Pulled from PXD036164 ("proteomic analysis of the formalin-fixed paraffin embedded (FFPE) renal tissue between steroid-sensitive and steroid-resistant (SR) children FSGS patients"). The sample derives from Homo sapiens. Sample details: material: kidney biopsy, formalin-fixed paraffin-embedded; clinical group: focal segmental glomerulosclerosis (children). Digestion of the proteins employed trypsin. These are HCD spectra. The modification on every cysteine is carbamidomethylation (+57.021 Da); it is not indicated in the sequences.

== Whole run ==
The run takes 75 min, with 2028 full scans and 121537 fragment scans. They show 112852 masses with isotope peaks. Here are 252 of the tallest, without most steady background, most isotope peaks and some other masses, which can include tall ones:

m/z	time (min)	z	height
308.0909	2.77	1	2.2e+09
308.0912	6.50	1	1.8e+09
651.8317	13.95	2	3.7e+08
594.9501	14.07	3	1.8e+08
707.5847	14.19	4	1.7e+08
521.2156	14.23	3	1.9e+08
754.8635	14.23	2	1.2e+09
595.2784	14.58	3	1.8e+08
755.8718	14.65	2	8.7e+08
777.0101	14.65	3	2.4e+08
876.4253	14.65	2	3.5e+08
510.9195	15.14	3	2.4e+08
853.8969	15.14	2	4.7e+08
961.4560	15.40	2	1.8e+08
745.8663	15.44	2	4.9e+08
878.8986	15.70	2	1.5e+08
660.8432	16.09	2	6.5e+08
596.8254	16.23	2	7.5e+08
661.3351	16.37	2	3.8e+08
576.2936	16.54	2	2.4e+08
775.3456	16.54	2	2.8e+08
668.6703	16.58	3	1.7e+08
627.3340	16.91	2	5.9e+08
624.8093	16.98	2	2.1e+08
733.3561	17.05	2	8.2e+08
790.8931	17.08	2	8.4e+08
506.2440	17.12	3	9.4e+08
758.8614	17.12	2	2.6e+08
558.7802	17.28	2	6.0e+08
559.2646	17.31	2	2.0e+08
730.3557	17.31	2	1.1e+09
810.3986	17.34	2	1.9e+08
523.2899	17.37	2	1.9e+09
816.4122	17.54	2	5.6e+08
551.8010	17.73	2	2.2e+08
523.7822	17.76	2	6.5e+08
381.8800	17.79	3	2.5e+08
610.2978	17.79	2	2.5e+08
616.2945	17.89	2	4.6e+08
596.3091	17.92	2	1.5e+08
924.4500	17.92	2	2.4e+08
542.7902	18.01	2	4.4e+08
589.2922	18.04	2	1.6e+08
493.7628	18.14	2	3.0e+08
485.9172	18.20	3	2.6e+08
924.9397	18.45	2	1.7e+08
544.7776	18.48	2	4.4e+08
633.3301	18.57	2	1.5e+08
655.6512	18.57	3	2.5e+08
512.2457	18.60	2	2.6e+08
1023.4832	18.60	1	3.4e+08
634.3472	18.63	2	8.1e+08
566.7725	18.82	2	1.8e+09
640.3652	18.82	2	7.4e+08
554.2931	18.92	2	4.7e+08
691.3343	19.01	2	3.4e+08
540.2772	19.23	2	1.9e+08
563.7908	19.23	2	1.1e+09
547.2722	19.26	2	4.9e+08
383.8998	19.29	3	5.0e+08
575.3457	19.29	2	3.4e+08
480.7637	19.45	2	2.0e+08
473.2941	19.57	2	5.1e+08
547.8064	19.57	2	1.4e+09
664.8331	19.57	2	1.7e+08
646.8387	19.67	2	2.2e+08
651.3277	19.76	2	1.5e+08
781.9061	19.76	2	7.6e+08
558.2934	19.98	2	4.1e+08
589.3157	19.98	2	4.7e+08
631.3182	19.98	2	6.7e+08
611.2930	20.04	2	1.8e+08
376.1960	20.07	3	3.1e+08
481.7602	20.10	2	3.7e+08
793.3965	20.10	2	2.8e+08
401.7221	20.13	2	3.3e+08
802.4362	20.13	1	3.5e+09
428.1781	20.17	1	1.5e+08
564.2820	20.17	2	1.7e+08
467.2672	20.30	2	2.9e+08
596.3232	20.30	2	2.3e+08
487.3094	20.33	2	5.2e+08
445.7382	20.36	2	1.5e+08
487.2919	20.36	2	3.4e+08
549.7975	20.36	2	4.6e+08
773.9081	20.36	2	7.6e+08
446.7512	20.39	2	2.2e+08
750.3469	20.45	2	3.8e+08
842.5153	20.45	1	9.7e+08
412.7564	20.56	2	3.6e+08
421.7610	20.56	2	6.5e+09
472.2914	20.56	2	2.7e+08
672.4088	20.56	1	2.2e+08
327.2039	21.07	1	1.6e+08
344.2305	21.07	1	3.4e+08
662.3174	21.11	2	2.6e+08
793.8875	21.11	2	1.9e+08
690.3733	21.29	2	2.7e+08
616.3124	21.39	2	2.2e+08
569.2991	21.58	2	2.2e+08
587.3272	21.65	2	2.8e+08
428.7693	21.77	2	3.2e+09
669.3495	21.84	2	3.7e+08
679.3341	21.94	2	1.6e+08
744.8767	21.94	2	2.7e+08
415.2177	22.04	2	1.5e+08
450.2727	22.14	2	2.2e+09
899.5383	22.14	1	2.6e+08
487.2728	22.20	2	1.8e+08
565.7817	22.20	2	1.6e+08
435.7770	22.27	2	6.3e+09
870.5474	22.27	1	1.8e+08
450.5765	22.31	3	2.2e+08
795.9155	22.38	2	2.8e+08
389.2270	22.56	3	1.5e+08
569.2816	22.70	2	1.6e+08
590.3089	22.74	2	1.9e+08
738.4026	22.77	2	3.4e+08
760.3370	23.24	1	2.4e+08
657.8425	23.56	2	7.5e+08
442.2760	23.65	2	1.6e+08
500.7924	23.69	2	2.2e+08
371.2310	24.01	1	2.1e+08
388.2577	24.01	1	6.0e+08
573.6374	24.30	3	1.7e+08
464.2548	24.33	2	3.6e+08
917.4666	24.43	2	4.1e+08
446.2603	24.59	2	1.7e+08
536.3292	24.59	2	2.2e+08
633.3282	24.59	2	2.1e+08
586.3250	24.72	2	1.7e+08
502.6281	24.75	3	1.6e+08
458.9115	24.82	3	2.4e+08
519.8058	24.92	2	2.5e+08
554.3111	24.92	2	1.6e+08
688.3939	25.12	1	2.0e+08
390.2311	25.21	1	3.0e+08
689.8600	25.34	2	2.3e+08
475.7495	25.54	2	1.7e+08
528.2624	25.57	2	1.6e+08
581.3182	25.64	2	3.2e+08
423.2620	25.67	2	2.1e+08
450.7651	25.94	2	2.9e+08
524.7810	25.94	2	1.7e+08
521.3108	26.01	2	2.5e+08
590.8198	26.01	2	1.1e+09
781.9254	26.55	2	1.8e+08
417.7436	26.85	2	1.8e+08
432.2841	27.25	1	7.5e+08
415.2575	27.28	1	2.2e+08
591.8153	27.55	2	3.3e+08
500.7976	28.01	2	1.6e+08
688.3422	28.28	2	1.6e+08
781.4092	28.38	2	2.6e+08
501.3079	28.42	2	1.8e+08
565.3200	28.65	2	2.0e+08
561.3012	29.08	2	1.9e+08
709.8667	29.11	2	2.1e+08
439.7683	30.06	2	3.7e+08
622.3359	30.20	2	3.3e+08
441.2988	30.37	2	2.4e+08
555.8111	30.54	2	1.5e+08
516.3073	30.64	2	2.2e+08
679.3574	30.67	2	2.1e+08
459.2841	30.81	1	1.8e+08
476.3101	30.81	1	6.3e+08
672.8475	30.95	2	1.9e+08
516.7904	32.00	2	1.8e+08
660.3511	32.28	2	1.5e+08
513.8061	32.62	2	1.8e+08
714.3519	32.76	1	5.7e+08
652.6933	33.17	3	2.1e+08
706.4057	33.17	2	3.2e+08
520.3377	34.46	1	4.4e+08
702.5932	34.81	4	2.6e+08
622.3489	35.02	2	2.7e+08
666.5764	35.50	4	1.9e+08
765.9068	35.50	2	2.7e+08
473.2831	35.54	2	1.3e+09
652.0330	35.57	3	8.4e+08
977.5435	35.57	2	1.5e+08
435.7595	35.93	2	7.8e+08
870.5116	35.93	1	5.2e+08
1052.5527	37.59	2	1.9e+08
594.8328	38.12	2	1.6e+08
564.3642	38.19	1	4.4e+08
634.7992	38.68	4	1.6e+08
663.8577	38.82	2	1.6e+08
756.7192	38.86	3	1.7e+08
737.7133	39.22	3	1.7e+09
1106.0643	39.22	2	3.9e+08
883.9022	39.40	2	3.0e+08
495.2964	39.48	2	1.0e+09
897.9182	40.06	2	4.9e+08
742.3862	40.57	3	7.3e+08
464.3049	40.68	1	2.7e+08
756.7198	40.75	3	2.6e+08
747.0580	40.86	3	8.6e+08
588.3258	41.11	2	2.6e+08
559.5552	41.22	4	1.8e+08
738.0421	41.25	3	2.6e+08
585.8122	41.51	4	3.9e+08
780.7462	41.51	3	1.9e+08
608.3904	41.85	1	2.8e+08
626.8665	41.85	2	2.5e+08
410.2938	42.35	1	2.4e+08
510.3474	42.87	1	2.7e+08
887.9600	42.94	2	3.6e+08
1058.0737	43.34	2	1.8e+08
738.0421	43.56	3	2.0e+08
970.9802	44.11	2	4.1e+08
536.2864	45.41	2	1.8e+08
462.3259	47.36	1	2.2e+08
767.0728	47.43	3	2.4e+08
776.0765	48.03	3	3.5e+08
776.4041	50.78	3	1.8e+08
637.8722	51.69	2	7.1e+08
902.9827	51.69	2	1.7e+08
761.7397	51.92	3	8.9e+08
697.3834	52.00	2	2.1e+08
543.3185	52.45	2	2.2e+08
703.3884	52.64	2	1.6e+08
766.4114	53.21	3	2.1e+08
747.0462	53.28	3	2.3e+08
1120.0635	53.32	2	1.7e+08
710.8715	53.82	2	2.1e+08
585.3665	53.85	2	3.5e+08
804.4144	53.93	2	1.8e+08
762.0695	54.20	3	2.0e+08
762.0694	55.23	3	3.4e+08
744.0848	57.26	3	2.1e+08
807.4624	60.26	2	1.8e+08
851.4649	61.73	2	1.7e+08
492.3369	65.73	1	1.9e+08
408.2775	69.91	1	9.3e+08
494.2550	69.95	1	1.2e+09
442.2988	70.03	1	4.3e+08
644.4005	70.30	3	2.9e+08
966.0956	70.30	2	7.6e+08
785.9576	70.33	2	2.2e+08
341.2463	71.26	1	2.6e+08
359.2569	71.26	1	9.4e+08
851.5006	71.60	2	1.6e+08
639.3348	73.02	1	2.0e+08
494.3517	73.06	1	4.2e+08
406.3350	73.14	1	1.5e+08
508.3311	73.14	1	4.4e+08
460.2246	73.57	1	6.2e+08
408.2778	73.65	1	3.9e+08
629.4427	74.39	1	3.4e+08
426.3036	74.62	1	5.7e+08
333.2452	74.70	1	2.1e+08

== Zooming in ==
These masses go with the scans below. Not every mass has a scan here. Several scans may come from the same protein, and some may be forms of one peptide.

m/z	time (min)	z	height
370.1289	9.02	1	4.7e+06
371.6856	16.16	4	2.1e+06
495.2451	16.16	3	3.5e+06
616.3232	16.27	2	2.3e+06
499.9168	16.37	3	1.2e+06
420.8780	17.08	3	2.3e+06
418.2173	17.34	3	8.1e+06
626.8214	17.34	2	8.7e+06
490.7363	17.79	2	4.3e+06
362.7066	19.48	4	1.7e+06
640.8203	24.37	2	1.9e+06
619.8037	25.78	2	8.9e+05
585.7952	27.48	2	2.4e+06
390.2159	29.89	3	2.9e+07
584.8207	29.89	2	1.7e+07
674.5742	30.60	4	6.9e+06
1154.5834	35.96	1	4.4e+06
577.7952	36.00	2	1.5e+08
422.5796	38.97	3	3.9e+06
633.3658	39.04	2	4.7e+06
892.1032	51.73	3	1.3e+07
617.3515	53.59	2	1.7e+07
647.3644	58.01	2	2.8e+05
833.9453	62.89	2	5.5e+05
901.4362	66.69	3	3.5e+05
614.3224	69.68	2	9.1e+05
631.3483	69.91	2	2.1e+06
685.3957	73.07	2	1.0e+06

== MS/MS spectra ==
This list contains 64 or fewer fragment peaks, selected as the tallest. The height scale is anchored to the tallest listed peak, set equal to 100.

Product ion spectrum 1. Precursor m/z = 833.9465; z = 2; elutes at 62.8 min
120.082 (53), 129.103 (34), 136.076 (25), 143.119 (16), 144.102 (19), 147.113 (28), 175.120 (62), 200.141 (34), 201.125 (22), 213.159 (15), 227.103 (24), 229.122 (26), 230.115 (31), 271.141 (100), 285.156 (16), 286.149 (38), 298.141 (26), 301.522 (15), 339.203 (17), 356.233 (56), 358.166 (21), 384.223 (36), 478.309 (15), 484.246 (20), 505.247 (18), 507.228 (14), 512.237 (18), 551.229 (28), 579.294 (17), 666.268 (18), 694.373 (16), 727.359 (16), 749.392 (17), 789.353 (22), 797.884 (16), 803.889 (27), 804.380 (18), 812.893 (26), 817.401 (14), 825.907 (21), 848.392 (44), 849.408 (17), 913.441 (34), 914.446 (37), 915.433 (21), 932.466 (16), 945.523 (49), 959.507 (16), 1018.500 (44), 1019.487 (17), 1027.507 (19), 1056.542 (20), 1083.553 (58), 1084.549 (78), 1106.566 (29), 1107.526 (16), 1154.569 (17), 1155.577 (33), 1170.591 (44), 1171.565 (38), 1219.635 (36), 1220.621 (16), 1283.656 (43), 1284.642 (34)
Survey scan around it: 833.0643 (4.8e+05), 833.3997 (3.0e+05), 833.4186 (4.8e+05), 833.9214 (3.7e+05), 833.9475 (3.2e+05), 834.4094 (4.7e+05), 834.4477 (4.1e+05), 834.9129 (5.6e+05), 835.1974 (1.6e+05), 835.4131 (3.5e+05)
Sequences that fit:
1. VGNIIDTM[Oxidation]ITDAFLK (90%)
Ions assigned: F immonium at 120.082; a2 at 129.103; y1 at 147.113; b3 at 271.141; internal GNI at 285.156; a4 at 356.233; b4 at 384.223; y4 at 478.309; y6 at 694.373; b10-H2O at 1056.542; y10 at 1170.591; b11-H2O at 1171.565; y11 at 1283.656

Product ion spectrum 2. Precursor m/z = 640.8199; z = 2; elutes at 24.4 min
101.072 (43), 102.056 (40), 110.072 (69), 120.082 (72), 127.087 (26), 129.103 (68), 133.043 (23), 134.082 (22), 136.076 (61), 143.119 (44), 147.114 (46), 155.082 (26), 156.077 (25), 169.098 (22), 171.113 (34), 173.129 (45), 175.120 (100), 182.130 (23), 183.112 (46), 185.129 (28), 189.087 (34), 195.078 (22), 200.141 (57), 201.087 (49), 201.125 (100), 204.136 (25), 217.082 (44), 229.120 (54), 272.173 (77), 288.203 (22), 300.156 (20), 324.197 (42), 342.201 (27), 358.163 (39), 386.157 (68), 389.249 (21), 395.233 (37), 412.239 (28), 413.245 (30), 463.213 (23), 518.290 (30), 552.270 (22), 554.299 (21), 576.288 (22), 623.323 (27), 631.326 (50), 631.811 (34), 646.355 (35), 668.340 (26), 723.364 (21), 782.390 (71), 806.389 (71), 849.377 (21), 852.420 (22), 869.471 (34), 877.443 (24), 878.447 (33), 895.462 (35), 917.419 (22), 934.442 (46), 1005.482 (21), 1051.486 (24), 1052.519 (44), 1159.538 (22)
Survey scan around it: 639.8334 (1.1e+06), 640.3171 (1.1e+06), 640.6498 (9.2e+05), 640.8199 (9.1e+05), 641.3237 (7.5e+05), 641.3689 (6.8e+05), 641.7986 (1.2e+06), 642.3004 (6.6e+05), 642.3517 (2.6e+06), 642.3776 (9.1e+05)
Sequences that fit:
1. [Formyl]-EDLLNNAAHAGK (75%)
Ions assigned: E immonium at 102.056; H immonium at 110.072; y1-H2O at 129.103; y1 at 147.114; y2 at 204.136; a3 at 358.163; b3 at 386.157; y6 at 554.299; precursor-H2O++ at 631.811; y7 at 668.340; y8 at 782.390; y9-NH3 at 878.447; y9 at 895.462

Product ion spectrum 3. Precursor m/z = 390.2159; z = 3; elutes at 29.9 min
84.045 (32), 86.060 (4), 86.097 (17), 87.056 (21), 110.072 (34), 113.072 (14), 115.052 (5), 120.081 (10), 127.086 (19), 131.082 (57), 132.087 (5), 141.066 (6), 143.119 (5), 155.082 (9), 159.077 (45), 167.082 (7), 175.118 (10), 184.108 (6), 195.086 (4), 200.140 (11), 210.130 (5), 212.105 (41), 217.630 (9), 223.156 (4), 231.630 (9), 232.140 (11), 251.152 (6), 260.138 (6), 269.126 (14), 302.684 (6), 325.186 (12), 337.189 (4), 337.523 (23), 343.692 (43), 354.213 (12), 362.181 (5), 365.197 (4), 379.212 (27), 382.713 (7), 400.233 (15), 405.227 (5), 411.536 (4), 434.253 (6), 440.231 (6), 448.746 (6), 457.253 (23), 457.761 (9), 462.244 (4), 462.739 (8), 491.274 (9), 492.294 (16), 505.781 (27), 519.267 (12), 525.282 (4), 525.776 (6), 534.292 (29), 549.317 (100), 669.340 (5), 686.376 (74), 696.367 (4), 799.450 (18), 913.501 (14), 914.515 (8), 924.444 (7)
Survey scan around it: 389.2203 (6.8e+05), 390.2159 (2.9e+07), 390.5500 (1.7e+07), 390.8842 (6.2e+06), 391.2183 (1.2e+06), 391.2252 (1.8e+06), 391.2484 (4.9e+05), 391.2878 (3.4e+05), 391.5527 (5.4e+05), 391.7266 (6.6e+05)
Sequences that fit:
1. TGPNLHGLFGR (99%)
Ions assigned: L/I immonium at 86.097; N immonium at 87.056; H immonium at 110.072; F immonium at 120.081; internal GP-CO at 127.086; a2 at 131.082; a2 13C at 132.087; b2-H2O at 141.066; internal GP at 155.082; b2 at 159.077; y1 at 175.118; internal PN-CO at 184.108; internal PN at 212.105; internal LH-CO at 223.156; y2 at 232.140; internal LH at 251.152; internal GPN at 269.126; internal PNL at 325.186; y9+++ at 337.523; y6++ at 343.692; y3-NH3 at 362.181; internal NLH at 365.197; y3 at 379.212; y7++ at 400.233; y8-NH3++ at 448.746; y8++ at 457.253; internal PNLH at 462.244; y4 at 492.294; y9++ at 505.781; internal PNLHG at 519.267; y10-NH3++ at 525.776; y10++ at 534.292; y5 at 549.317; y6-NH3 at 669.340; y6 at 686.376; y7 at 799.450; y8 at 913.501

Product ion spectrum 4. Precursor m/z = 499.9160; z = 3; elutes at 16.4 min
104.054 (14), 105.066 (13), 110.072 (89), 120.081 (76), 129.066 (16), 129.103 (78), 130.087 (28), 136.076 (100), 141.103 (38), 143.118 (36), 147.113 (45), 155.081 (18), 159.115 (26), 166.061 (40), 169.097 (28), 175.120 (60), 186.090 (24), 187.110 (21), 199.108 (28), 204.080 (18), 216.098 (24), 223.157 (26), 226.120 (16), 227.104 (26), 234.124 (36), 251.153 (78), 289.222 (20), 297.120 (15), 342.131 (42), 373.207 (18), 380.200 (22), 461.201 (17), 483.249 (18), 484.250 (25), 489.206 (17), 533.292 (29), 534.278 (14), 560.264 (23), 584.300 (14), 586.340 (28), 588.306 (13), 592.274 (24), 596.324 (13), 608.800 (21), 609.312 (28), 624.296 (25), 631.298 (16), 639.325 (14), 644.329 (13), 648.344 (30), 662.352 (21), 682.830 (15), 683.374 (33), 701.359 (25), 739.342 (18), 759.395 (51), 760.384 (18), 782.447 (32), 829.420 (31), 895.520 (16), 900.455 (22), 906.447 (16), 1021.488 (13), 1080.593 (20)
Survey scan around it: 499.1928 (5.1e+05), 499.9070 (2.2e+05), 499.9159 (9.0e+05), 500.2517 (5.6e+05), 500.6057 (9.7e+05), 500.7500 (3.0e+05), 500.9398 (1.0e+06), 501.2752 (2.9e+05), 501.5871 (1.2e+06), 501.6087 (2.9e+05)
Sequences that fit:
1. LHPEDFPEEDK[Methyl]K (85%)
Ions assigned: H immonium at 110.072; F immonium at 120.081; y1-H2O at 129.103; y1-NH3 at 130.087; y1 at 147.113; a2 at 223.157; b2 at 251.153; y2 at 289.222; internal PED at 342.131; y6++ at 380.200; y4 at 533.292; b5 at 592.274; y10++ at 624.296; y5-H2O at 644.329; b6 at 739.342; y6 at 759.395; y7 at 906.447; y8 at 1021.488

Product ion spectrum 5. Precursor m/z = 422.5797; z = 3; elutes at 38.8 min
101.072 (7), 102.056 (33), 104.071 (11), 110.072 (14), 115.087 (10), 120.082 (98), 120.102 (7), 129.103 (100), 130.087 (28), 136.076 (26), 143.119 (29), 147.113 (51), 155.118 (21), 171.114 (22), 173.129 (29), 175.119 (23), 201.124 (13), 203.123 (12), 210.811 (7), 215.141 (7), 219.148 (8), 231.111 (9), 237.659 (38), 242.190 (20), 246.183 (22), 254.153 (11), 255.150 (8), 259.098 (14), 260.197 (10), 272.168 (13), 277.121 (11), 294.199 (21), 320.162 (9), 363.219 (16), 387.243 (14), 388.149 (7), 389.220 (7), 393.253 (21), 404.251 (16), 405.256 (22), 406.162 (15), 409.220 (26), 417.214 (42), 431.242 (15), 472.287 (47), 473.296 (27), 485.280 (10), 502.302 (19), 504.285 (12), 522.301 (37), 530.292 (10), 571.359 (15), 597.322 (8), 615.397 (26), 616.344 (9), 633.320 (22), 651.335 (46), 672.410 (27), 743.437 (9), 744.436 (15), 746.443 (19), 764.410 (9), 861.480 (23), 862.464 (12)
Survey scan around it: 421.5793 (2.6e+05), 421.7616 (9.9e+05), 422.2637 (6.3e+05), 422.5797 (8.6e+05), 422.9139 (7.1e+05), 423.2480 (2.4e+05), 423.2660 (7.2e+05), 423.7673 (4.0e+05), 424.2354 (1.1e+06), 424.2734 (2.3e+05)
Sequences that fit:
1. LKYPLEEFVK (99%)
Ions assigned: E immonium at 102.056; F immonium at 120.082; y1-H2O at 129.103; y1-NH3 at 130.087; Y immonium at 136.076; y1 at 147.113; b2 at 242.190; y2 at 246.183; b3-H2O at 387.243; internal KYP at 389.220; y3 at 393.253; b3 at 405.256; internal EEF at 406.162; y7++ at 431.242; b4-NH3 at 485.280; b4 at 502.302; y4-H2O at 504.285; y4 at 522.301; b5 at 615.397; y5-H2O at 633.320; y5 at 651.335; b6 at 744.436; y6 at 764.410; y7 at 861.480

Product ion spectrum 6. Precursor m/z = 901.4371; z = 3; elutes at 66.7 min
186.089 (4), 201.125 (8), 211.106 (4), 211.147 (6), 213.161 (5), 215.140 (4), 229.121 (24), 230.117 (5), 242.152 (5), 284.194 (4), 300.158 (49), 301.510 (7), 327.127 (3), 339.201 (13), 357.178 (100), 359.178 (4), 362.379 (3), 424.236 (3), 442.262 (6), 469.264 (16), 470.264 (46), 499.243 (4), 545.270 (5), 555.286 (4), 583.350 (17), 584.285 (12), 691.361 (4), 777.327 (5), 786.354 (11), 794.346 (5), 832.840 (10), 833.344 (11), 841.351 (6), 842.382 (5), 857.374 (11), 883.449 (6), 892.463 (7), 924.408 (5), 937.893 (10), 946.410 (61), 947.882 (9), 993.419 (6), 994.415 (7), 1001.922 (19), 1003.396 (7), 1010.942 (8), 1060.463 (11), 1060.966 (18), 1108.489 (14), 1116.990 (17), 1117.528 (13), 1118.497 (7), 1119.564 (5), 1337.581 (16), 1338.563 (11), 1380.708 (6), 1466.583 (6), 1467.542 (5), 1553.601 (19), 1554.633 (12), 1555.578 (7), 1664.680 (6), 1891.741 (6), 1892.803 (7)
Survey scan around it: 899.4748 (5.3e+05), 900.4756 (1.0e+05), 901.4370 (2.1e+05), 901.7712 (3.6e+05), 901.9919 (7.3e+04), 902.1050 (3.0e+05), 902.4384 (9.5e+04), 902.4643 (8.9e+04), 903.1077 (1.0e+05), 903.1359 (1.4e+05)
Sequences that fit:
1. [Formyl]-TVAGIIVEPIQSEGGDNHASDDFFR (90%)
Ions assigned: a2 at 201.125; b2-H2O at 211.106; internal PI at 211.147; internal IV at 213.161; b2 at 229.121; internal IQ at 242.152; b3 at 300.158; b4 at 357.178; y3 at 469.264; b5 at 470.264; b6 at 583.350; y4 at 584.285; y14++ at 777.327; y6 at 786.354; y15-NH3++ at 832.840; y15-NH3++ 13C at 833.344; y15++ at 841.351; y7 at 857.374; y17-NH3++ at 937.893; y17++ at 946.410; y18-H2O++ at 1001.922; y18++ at 1010.942; y19++ at 1060.463; y19++ 13C at 1060.966; y9 at 1108.489; y20++ at 1116.990; b22++ at 1117.528; y12 at 1337.581; y13 at 1466.583; y14 at 1553.601; y15-NH3 at 1664.680

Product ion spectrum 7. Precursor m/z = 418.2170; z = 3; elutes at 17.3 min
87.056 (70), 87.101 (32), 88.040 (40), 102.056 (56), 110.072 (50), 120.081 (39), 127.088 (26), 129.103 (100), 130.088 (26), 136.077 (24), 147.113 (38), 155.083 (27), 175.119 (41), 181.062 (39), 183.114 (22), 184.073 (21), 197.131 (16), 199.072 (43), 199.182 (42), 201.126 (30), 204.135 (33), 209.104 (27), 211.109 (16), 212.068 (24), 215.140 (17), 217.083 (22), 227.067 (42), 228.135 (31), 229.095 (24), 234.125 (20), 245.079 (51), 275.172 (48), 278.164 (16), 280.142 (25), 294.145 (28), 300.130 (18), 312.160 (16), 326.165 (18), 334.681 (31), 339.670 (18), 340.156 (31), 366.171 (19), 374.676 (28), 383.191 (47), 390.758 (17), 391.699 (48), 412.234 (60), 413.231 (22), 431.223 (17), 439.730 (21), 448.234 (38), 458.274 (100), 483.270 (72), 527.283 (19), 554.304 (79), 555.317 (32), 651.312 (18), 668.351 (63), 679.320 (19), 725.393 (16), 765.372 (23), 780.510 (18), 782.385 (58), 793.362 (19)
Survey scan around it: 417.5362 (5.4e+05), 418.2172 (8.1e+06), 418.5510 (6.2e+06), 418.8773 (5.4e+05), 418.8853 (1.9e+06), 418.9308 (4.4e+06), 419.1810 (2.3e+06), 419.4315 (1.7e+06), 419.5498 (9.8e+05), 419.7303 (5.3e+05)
Sequences that fit:
1. EDLLNNAAHAGK (99%)
Ions assigned: N immonium at 87.056; D immonium at 88.040; a1 at 102.056; H immonium at 110.072; y1-H2O at 129.103; y1-NH3 at 130.088; y1 at 147.113; y2 at 204.135; internal AH at 209.104; a2 at 217.083; b2-H2O at 227.067; internal LN at 228.135; internal NN at 229.095; b2 at 245.079; y3 at 275.172; internal AAH at 280.142; internal NNA at 300.130; y7-NH3++ at 326.165; y7++ at 334.681; b3-H2O at 340.156; y8-NH3++ at 383.191; y8++ at 391.699; y4 at 412.234; y9-NH3++ at 439.730; y9++ at 448.234; y5 at 483.270; y6 at 554.304; y7-NH3 at 651.312; y7 at 668.351; y8-NH3 at 765.372; y8 at 782.385

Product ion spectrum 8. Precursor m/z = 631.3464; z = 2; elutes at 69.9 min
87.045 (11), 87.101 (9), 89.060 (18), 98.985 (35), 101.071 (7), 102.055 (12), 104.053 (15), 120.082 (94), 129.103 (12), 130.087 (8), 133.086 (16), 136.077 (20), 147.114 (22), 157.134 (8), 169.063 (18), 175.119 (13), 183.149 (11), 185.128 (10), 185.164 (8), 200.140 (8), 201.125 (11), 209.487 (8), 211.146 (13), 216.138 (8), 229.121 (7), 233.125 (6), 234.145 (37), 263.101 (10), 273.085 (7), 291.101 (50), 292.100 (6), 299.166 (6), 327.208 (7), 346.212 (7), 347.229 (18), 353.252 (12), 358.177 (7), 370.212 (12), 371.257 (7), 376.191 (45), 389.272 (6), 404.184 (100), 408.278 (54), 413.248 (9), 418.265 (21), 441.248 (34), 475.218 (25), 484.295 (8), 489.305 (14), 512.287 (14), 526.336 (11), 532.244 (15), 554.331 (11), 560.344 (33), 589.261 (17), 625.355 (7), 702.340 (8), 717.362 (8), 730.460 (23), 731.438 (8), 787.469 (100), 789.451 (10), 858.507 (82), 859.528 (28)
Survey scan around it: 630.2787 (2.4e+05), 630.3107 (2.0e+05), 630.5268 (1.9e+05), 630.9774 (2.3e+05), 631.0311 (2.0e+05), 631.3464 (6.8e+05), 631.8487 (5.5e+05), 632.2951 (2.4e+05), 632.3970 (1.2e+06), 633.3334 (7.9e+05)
Sequences that fit:
1. [Formyl]-DFLAGGIAAAISK (90%)
Ions assigned: F immonium at 120.082; y1-H2O at 129.103; y1-NH3 at 130.087; y1 at 147.114; internal LA-CO at 157.134; internal LA at 185.128; internal IS at 201.125; y2-H2O at 216.138; y2 at 234.145; a2 at 263.101; b2-H2O at 273.085; b2 at 291.101; y3 at 347.229; a3 at 376.191; b3 at 404.184; y4 at 418.265; b4 at 475.218; y5 at 489.305; b5 at 532.244; y6 at 560.344; b6 at 589.261; b7 at 702.340; y8 at 730.460; y9 at 787.469; y10 at 858.507

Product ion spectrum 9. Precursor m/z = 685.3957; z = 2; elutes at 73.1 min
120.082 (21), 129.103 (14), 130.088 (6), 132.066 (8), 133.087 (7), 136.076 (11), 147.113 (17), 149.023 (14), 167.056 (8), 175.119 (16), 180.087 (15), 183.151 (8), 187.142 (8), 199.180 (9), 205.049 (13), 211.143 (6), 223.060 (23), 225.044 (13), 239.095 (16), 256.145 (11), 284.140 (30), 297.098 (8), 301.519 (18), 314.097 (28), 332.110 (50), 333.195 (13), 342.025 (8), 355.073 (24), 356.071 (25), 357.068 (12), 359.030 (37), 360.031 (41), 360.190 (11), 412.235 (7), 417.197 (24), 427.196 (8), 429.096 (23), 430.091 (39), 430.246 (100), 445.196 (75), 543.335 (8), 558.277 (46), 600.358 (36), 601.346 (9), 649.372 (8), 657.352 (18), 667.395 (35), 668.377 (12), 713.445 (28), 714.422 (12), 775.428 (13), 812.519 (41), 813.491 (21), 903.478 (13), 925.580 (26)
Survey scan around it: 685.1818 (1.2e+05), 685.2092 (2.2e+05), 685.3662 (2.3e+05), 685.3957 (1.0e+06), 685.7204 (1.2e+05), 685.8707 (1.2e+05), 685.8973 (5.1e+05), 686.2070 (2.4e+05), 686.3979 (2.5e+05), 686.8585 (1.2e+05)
Sequences that fit:
1. [Formyl]-TSDLIVLGLPWK (90%)
Ions assigned: y1-H2O at 129.103; y1-NH3 at 130.088; y1 at 147.113; internal PW-CO at 256.145; internal PW at 284.140; b3-H2O at 314.097; b3 at 332.110; y2 at 333.195; y3-H2O at 412.235; y3 at 430.246; b4 at 445.196; y4 at 543.335; b5 at 558.277; y5 at 600.358; b6 at 657.352; y6 at 713.445; y7 at 812.519; y8 at 925.580

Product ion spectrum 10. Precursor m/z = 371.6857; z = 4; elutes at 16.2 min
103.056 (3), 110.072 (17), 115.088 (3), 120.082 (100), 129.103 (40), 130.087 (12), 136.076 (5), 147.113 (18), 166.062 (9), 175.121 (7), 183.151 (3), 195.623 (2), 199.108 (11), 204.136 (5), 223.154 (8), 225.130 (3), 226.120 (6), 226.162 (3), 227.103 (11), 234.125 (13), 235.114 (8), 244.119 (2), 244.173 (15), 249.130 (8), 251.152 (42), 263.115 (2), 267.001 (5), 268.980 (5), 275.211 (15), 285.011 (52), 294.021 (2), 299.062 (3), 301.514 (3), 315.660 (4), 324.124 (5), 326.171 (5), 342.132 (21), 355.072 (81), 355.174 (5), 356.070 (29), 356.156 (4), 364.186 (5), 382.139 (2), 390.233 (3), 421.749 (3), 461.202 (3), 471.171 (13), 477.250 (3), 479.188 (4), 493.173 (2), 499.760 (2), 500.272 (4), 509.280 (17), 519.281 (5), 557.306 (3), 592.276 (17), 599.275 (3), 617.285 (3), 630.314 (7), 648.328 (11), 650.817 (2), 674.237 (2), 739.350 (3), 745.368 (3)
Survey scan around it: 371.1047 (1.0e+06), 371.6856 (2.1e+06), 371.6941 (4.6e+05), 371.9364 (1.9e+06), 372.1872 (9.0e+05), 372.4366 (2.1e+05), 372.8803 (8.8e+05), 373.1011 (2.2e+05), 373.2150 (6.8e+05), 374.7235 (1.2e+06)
Against scan 4, this peptide measures about 14.01 Da lighter. Recurring here: that scan's b2, b5, b6 and y1. Shifted by that mass, divided by the ion's charge: that scan's y2 to 275.211, y4 to 519.281, y6 to 745.368, y10++ to 617.285.
Sequences that fit:
1. LHPEDFPEEDKK (99%)
Ions assigned: H immonium at 110.072; F immonium at 120.082; y1-H2O at 129.103; y1-NH3 at 130.087; y1 at 147.113; y3++ at 195.623; a2 at 223.154; y6+++ at 249.130; b2 at 251.152; y2 at 275.211; y5-H2O++ at 315.660; internal PED-H2O at 324.124; internal PED at 342.132; y6-H2O++ at 364.186; y3 at 390.233; b4 at 477.250; internal HPED at 479.188; y4 at 519.281; b5 at 592.276; internal PEEDK at 599.275; y10++ at 617.285; y5-H2O at 630.314; y5 at 648.328; b6 at 739.350; y6 at 745.368

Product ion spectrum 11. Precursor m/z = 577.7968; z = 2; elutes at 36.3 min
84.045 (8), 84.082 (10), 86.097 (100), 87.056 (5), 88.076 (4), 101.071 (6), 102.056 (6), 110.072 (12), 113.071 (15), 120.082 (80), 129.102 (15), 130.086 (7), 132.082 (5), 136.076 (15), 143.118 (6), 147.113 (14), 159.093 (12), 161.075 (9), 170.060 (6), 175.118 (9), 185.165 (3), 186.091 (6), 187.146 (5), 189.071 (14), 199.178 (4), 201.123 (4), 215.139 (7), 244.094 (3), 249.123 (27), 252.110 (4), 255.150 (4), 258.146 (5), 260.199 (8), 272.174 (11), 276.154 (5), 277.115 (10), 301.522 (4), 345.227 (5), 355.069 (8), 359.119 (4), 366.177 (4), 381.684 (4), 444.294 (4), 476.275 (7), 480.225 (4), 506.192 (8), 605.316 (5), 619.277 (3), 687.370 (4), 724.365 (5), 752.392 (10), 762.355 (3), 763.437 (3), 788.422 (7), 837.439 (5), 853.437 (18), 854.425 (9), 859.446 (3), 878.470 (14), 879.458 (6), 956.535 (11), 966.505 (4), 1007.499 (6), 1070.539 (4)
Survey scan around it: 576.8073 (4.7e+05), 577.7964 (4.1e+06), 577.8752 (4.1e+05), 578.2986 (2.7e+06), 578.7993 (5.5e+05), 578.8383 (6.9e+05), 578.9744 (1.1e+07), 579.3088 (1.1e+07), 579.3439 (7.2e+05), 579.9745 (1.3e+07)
Sequences that fit:
1. GMITFESIEK (99%)
Ions assigned: E-H2O immonium at 84.045; K-NH3 immonium at 84.082; L/I immonium at 86.097; E immonium at 102.056; F immonium at 120.082; y1-H2O at 129.102; y1-NH3 at 130.086; y1 at 147.113; a2 at 161.075; internal IT-CO at 187.146; b2 at 189.071; internal SI at 201.123; internal IT at 215.139; internal TF at 249.123; y2-H2O at 258.146; y2 at 276.154; y4 at 476.275; y5 at 605.316; y6 at 752.392; y7 at 853.437; y8 at 966.505

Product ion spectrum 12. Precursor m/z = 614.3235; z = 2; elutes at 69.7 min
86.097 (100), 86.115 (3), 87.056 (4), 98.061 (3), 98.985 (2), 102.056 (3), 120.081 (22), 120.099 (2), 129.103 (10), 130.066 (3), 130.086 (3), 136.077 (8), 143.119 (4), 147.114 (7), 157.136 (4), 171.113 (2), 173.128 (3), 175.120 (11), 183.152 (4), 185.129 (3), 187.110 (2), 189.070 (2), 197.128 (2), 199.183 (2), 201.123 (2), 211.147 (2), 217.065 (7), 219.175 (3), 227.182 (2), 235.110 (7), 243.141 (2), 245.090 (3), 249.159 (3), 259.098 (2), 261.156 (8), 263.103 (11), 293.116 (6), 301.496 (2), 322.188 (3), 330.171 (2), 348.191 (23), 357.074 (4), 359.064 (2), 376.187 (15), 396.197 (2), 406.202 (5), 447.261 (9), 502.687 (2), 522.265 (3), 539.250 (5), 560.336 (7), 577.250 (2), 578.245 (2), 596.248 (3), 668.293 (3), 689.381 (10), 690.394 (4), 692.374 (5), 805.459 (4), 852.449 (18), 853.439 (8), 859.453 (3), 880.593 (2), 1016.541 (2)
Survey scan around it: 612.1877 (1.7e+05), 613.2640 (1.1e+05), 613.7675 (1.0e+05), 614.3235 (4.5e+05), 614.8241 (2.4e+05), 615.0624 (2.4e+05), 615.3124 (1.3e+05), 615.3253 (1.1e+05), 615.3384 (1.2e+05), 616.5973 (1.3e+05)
Sequences that fit:
1. [Formyl]-SFLYEIVSNK (90%)
Ions assigned: L/I immonium at 86.097; N immonium at 87.056; E immonium at 102.056; F immonium at 120.081; y1-H2O at 129.103; y1-NH3 at 130.086; Y immonium at 136.077; y1 at 147.114; internal VS at 187.110; a2 at 235.110; b2-H2O at 245.090; y2 at 261.156; b2 at 263.103; internal YE at 293.116; y3 at 348.191; b3 at 376.187; y4 at 447.261; b4 at 539.250; y5 at 560.336; b5 at 668.293; y6 at 689.381; y7 at 852.449

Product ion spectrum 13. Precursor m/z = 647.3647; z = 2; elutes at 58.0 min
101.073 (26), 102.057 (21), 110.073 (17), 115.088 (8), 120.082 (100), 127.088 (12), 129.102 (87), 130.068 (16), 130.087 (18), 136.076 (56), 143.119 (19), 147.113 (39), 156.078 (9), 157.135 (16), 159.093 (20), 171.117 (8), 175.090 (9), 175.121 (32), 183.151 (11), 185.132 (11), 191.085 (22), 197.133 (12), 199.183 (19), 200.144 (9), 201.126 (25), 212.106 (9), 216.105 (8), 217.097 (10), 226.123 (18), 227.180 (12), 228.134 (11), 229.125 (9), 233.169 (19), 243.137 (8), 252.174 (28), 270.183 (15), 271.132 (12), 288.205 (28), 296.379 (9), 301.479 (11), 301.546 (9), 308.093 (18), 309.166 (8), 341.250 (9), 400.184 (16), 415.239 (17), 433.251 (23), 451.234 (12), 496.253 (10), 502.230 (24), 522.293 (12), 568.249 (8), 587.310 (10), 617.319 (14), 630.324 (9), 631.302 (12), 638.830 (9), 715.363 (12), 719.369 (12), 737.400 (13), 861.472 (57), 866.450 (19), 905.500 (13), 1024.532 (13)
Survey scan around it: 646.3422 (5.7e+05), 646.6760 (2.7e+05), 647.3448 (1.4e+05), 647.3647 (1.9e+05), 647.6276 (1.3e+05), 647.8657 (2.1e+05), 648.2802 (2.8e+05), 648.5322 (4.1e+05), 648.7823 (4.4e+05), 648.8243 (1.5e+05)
Compared with scan 5, this peptide measures about 28.00 Da heavier. Recurring here: scan 5's y1, y4 and y7. Shifted by that mass: that scan's b2 to 270.183, b3 to 433.251.
Sequences that fit:
1. [Formyl]-LKYPLEEFVK (75%)
2. LK[Formyl]YPLEEFVK (10%)
Ions assigned (top candidate): F immonium at 120.082; y1-H2O at 129.102; y1-NH3 at 130.087; Y immonium at 136.076; y1 at 147.113; b2-H2O at 252.174; b2 at 270.183; b3-H2O at 415.239; b3 at 433.251; b7++ at 451.234; y4 at 522.293; internal PLEEFV at 715.363; y7 at 861.472; y8 at 1024.532

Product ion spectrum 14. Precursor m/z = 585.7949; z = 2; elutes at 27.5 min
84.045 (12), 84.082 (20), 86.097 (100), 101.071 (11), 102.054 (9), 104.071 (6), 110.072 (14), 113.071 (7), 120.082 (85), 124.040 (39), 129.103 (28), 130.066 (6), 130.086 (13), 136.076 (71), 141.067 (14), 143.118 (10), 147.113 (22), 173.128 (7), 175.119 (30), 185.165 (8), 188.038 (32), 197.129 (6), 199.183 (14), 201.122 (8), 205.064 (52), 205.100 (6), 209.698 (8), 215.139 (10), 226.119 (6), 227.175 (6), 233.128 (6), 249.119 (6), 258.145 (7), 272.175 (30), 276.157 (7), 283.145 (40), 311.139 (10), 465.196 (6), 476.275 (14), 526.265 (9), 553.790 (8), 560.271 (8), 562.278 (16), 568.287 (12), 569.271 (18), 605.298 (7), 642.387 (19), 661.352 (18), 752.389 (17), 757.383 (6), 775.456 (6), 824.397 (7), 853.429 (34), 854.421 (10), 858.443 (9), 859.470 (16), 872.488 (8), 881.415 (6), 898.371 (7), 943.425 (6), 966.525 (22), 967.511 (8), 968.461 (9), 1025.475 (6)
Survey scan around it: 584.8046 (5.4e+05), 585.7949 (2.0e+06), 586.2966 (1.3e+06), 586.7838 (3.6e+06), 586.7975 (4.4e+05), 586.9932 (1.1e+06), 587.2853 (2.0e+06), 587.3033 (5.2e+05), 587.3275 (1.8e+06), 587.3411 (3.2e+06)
Relative to scan 11, this peptide measures about 16.00 Da heavier. Recurring here: that scan's y1, y2, y4, y6, y7 and y8. Shifted by that mass: scan 11's b2 to 205.064.
Sequences that fit:
1. GM[Oxidation]ITFESIEK (99%)
Ions assigned: E-H2O immonium at 84.045; K-NH3 immonium at 84.082; L/I immonium at 86.097; E immonium at 102.054; F immonium at 120.082; y1-H2O at 129.103; y1-NH3 at 130.086; b2-CH4SO at 141.067; y1 at 147.113; b2 at 205.064; y2-H2O at 258.145; y2 at 276.157; y4 at 476.275; precursor-CH4SO++ at 553.790; y6 at 752.389; y7 at 853.429; y8 at 966.525

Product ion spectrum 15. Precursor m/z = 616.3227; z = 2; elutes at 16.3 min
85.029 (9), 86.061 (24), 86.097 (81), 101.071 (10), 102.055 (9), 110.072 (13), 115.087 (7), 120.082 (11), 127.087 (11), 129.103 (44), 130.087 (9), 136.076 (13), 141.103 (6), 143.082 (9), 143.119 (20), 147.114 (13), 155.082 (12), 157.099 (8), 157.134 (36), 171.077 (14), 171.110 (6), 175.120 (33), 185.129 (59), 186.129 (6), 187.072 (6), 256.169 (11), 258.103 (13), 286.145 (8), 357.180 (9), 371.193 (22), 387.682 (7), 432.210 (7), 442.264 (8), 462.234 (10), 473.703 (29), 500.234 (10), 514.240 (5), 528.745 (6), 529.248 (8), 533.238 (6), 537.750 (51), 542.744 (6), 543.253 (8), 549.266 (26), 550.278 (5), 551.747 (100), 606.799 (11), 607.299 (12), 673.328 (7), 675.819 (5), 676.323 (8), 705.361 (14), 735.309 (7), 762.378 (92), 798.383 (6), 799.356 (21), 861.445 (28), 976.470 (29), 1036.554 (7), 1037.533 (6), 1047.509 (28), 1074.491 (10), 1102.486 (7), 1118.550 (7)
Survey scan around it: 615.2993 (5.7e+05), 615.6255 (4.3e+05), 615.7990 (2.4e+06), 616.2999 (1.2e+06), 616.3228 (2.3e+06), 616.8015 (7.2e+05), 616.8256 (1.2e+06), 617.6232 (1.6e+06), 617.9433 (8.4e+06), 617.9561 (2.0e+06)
Sequences that fit:
1. LAADVGK[Formyl]SGTER (90%)
Ions assigned: L/I immonium at 86.097; E immonium at 102.055; internal AA-CO at 115.087; internal VG-CO at 129.103; internal AA at 143.082; internal VG at 157.099; a2 at 157.134; y1 at 175.120; b2 at 185.129; internal AD at 187.072; b3 at 256.169; internal AADV at 357.180; b4 at 371.193; y4 at 462.234; y5 at 549.266; y6 at 705.361; y7 at 762.378; y8 at 861.445; y9 at 976.470; y10 at 1047.509; y11 at 1118.550

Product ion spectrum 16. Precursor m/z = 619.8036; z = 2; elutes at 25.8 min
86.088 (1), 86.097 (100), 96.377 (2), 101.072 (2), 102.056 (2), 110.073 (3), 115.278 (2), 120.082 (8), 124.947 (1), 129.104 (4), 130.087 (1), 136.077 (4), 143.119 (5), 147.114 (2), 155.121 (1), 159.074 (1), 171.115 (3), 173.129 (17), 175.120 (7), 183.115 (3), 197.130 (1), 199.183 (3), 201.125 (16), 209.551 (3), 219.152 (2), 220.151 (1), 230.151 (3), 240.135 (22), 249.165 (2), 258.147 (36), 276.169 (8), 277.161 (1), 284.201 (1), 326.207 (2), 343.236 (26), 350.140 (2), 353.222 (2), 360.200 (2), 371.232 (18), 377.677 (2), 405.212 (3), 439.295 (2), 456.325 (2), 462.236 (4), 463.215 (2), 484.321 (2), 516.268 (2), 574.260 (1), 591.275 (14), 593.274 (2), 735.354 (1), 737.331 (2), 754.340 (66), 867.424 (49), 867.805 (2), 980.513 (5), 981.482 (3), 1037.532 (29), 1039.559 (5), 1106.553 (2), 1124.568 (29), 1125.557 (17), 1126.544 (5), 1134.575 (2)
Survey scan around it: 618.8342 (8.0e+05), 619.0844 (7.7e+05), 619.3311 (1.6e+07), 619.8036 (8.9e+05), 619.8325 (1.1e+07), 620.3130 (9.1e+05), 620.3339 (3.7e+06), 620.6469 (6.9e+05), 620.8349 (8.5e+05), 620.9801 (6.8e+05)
Sequences that fit:
1. KEKEM[Oxidation]NGETR with an M+1 precursor (65%)
Ions assigned: E immonium at 102.056; y1 at 175.120; a2 at 230.151; b2-H2O at 240.135; b2 at 258.147; y2 at 276.169; y3 at 405.212; y4 at 462.236

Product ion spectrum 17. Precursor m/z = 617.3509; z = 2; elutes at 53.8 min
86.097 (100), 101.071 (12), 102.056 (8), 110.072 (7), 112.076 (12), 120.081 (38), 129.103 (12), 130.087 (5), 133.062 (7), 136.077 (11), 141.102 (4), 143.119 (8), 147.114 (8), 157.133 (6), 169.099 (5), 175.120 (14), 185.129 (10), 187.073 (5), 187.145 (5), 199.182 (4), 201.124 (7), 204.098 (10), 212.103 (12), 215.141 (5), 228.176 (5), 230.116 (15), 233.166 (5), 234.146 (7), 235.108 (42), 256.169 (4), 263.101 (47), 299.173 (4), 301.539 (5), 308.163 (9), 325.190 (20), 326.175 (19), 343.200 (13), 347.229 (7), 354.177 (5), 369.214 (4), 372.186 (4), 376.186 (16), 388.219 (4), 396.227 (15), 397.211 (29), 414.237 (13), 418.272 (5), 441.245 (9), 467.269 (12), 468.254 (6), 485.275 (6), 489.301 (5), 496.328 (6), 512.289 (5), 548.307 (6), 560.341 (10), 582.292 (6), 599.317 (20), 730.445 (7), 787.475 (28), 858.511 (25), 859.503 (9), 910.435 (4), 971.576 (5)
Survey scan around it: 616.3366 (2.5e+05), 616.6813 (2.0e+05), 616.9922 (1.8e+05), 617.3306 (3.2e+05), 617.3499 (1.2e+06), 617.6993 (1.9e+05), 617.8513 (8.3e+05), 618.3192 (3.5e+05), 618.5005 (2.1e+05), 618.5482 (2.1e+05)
Against scan 8, this peptide measures about 27.99 Da lighter. Shared peaks include that scan's y2, y3, y4, y5, y6, y8, y9 and y10. Moved by the same mass: scan 8's b3 to 376.186.
Sequences that fit:
1. DFLAGGIAAAISK (99%)
Ions assigned: L/I immonium at 86.097; F immonium at 120.081; y1-H2O at 129.103; y1-NH3 at 130.087; y1 at 147.114; internal LA-CO at 157.133; internal LA at 185.129; internal IS at 201.124; y2 at 234.146; a2 at 235.108; b2 at 263.101; internal LAGG at 299.173; internal AAIS at 343.200; y3 at 347.229; b3 at 376.186; y4 at 418.272; y5 at 489.301; y6 at 560.341; y8 at 730.445; y9 at 787.475; y10 at 858.511; y11 at 971.576

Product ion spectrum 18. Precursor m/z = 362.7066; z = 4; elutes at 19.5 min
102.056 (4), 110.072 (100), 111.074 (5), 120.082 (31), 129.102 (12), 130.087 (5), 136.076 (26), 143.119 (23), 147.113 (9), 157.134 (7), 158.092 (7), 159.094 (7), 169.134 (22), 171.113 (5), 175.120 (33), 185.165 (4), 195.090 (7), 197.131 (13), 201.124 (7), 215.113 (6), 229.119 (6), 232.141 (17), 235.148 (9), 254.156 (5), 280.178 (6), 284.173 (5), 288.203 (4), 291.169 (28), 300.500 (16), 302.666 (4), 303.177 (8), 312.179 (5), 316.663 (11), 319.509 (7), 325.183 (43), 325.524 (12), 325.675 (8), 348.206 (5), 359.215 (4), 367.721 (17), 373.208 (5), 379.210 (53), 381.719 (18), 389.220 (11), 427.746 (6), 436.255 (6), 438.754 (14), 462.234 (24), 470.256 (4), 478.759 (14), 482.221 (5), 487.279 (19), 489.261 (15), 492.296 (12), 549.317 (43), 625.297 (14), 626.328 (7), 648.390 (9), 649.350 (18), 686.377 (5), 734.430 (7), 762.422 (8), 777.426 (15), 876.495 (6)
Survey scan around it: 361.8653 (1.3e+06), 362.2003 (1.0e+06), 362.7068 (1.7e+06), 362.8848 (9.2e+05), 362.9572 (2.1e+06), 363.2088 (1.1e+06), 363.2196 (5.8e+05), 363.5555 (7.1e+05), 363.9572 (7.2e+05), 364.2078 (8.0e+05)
Compared with scan 3, this peptide measures about 279.17 Da heavier. The peaks in common include scan 3's y1, y2, y3, y4, y5 and y6.
Sequences that fit:
1. HK[Methyl]TGPNLHGLFGR (85%)
Ions assigned: H immonium at 110.072; H immonium 13C at 111.074; F immonium at 120.082; internal GL-CO at 143.119; y1-NH3 at 158.092; internal GL at 171.113; y1 at 175.120; internal HG at 195.090; y2-NH3 at 215.113; y2 at 232.141; b2 at 280.178; b8+++ at 300.500; b6-NH3++ at 316.663; b9+++ at 319.509; b7-NH3++ at 373.208; y3 at 379.210; b7++ at 381.719; b9++ at 478.759; y4 at 492.296; y5 at 549.317; b6 at 649.350; y6 at 686.377; a7 at 734.430; b7 at 762.422

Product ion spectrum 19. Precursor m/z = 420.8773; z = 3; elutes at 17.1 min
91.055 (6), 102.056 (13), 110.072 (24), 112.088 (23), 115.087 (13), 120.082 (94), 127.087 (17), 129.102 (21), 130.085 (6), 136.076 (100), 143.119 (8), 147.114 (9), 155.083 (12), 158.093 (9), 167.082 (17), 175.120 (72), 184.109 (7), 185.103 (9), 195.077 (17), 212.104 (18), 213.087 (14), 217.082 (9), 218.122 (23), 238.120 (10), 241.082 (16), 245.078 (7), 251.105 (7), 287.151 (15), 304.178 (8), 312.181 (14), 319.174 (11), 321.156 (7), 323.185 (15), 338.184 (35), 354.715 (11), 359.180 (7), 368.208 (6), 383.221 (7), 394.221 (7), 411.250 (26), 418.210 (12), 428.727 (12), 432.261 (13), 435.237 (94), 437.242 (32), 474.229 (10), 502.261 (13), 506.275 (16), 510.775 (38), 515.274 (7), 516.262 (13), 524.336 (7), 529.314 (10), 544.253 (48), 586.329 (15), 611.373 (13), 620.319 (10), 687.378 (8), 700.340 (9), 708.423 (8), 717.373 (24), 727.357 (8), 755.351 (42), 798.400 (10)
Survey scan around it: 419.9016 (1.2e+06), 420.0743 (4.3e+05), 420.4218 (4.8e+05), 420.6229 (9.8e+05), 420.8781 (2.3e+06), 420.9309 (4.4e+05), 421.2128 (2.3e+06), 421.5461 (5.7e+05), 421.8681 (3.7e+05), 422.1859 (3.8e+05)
Sequences that fit:
1. EE[Dehydrated]FRPNAPYR (45%)
2. E[Dehydrated]EFRPNAPYR (45%)
Ions assigned (top candidate): a1 at 102.056; R-NH3 immonium at 112.088; F immonium at 120.082; Y immonium at 136.076; y1-NH3 at 158.093; y1 at 175.120; internal PN-CO at 184.109; internal PN at 212.104; a2 at 213.087; y3++ at 218.122; b2 at 241.082; internal FR at 304.178; b5++ at 321.156; y2 at 338.184; internal RPN at 368.208; y3-NH3 at 418.210; y7-NH3++ at 428.727; y3 at 435.237; y7++ at 437.242; y8-NH3++ at 502.261; y4 at 506.275; y8++ at 510.775; internal FRPN at 515.274; a4 at 516.262; b4 at 544.253; y5 at 620.319; y6-NH3 at 700.340; y6 at 717.373; a6 at 727.357; b6 at 755.351

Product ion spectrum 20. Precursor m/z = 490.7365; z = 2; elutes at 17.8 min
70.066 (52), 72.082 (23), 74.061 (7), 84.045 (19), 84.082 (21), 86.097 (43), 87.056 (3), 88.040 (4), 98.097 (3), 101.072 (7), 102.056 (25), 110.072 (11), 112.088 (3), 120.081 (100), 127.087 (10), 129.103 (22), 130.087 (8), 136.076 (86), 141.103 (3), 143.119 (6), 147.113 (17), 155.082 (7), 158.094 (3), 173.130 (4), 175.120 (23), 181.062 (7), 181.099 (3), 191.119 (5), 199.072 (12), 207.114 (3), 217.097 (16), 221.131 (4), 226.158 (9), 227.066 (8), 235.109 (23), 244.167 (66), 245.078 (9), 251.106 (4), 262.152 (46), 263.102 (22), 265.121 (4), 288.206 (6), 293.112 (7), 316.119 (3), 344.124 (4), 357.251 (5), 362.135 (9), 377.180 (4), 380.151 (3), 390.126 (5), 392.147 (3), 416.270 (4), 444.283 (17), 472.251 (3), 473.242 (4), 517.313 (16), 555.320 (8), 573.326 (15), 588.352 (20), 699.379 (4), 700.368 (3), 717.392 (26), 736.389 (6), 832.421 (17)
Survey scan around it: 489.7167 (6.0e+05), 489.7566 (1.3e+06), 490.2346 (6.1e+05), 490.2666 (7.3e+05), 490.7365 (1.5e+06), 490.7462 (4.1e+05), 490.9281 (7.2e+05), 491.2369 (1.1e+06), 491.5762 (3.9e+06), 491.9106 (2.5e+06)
Sequences that fit:
1. EDYESLPK (99%)
Ions assigned: P immonium at 70.066; E-H2O immonium at 84.045; K-NH3 immonium at 84.082; L/I immonium at 86.097; D immonium at 88.040; a1 at 102.056; y1-H2O at 129.103; y1-NH3 at 130.087; Y immonium at 136.076; y1 at 147.113; b2-H2O at 227.066; y2 at 244.167; b2 at 245.078; y3 at 357.251; a3 at 380.151; y4 at 444.283; y5-H2O at 555.320; y5 at 573.326; y6 at 736.389

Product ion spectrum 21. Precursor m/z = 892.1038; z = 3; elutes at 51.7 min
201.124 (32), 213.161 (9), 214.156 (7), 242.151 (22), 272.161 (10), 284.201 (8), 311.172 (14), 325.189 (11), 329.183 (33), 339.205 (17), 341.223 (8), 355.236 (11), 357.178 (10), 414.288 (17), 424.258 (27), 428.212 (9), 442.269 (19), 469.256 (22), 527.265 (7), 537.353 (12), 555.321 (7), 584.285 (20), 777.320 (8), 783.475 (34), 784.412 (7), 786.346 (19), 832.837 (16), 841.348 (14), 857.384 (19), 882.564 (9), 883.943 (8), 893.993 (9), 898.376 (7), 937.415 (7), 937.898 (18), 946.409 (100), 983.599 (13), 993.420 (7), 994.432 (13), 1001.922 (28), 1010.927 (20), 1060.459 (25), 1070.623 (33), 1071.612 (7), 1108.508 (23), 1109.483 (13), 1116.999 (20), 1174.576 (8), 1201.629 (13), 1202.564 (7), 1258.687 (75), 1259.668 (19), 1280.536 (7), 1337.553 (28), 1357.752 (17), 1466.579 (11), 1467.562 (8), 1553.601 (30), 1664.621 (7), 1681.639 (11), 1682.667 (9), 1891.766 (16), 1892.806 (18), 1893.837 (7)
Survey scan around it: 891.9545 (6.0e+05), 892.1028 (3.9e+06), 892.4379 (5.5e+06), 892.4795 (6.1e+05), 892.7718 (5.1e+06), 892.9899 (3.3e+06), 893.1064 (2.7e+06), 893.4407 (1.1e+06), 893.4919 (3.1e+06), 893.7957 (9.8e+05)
Against scan 6, this peptide measures about 28.00 Da lighter. Recurring here: scan 6's y12, y13, y14++, y15++, y17++, y18++, y19++ and y20++. Moved by the same mass: that scan's b2 to 201.124, b3 to 272.161, b4 to 329.183, b5 to 442.269.
Sequences that fit:
1. TVAGIIVEPIQSEGGDNHASDDFFR (99%)
Ions assigned: b2 at 201.124; internal IV at 213.161; internal IQ-CO at 214.156; internal IQ at 242.151; b3 at 272.161; b4-H2O at 311.172; b4 at 329.183; internal PIQ at 339.205; internal AGII at 355.236; b5-H2O at 424.258; b5 at 442.269; y3 at 469.256; y4 at 584.285; y14++ at 777.320; b8 at 783.475; y6 at 786.346; y15-NH3++ at 832.837; y15++ at 841.348; y7 at 857.384; y17-H2O++ at 937.415; y17-NH3++ at 937.898; y17++ at 946.409; y8 at 994.432; y18-H2O++ at 1001.922; y18++ at 1010.927; y19++ at 1060.459; y20-NH3++ at 1108.508; y20++ at 1116.999; y11 at 1280.536; y12 at 1337.553; y13 at 1466.579

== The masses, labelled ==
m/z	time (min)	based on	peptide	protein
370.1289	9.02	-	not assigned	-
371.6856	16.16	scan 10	LHPEDFPEEDKK	NDUFC2
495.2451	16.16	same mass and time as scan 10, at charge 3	LHPEDFPEEDKK	NDUFC2
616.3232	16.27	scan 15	LAADVGK[Formyl]SGTER	SLC25A6
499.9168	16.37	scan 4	LHPEDFPEEDK[Methyl]K	NDUFC2
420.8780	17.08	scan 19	EE[Dehydrated]FRPNAPYR (site uncertain)	ABAT
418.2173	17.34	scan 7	EDLLNNAAHAGK	ABAT
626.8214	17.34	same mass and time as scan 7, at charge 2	EDLLNNAAHAGK	ABAT
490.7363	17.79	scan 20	EDYESLPK	SAMHD1
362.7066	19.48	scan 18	HK[Methyl]TGPNLHGLFGR	CYCS
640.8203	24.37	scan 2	[Formyl]-EDLLNNAAHAGK (uncertain)	ABAT, if the peptide is right
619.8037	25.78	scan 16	KEKEM[Oxidation]NGETR with an M+1 precursor (uncertain)	DDX21, if the peptide is right
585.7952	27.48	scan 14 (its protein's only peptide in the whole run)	GM[Oxidation]ITFESIEK	PLGRKT (rests on one peptide)
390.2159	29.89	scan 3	TGPNLHGLFGR	CYCS
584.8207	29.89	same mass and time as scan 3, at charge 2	TGPNLHGLFGR	CYCS
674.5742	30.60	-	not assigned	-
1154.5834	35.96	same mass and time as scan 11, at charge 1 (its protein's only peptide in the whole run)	GMITFESIEK	PLGRKT (rests on one peptide)
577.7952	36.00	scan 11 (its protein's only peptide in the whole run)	GMITFESIEK	PLGRKT (rests on one peptide)
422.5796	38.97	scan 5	LKYPLEEFVK	ABAT
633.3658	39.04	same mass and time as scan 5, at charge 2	LKYPLEEFVK	ABAT
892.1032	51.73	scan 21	TVAGIIVEPIQSEGGDNHASDDFFR	ABAT
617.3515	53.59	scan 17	DFLAGGIAAAISK	SLC25A6
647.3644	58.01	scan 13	[Formyl]-LKYPLEEFVK (site uncertain)	ABAT
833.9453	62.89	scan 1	VGNIIDTM[Oxidation]ITDAFLK	SAMHD1
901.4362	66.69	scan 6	[Formyl]-TVAGIIVEPIQSEGGDNHASDDFFR	ABAT
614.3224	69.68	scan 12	[Formyl]-SFLYEIVSNK	SAMHD1
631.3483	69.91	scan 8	[Formyl]-DFLAGGIAAAISK	SLC25A6
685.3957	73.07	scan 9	[Formyl]-TSDLIVLGLPWK	TARDBP

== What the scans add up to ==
- Scans 1, 12 and 20: 3 peptides of Deoxynucleoside triphosphate triphosphohydrolase SAMHD1 (SAMHD1, Q9Y3Z3). These scans cover residues 295-304, 378-392 and 471-478 of its 626 residues.
- Scans 3 and 18: 2 peptides of Cytochrome c (CYCS, P99999). These scans cover residues 27-39 of its 105 residues.
- Scans 5, 6, 7, 13, 19 and 21: 4 peptides of 4-aminobutyrate aminotransferase, mitochondrial (ABAT, P80404). These scans cover residues 251-260, 286-310, 368-377 and 402-413 of its 500 residues. Scan 2 may belong here too.
- Scans 8, 15 and 17: 2 peptides of ADP/ATP translocase 3 (SLC25A6, P12236). These scans cover residues 11-23 and 141-152 of its 298 residues.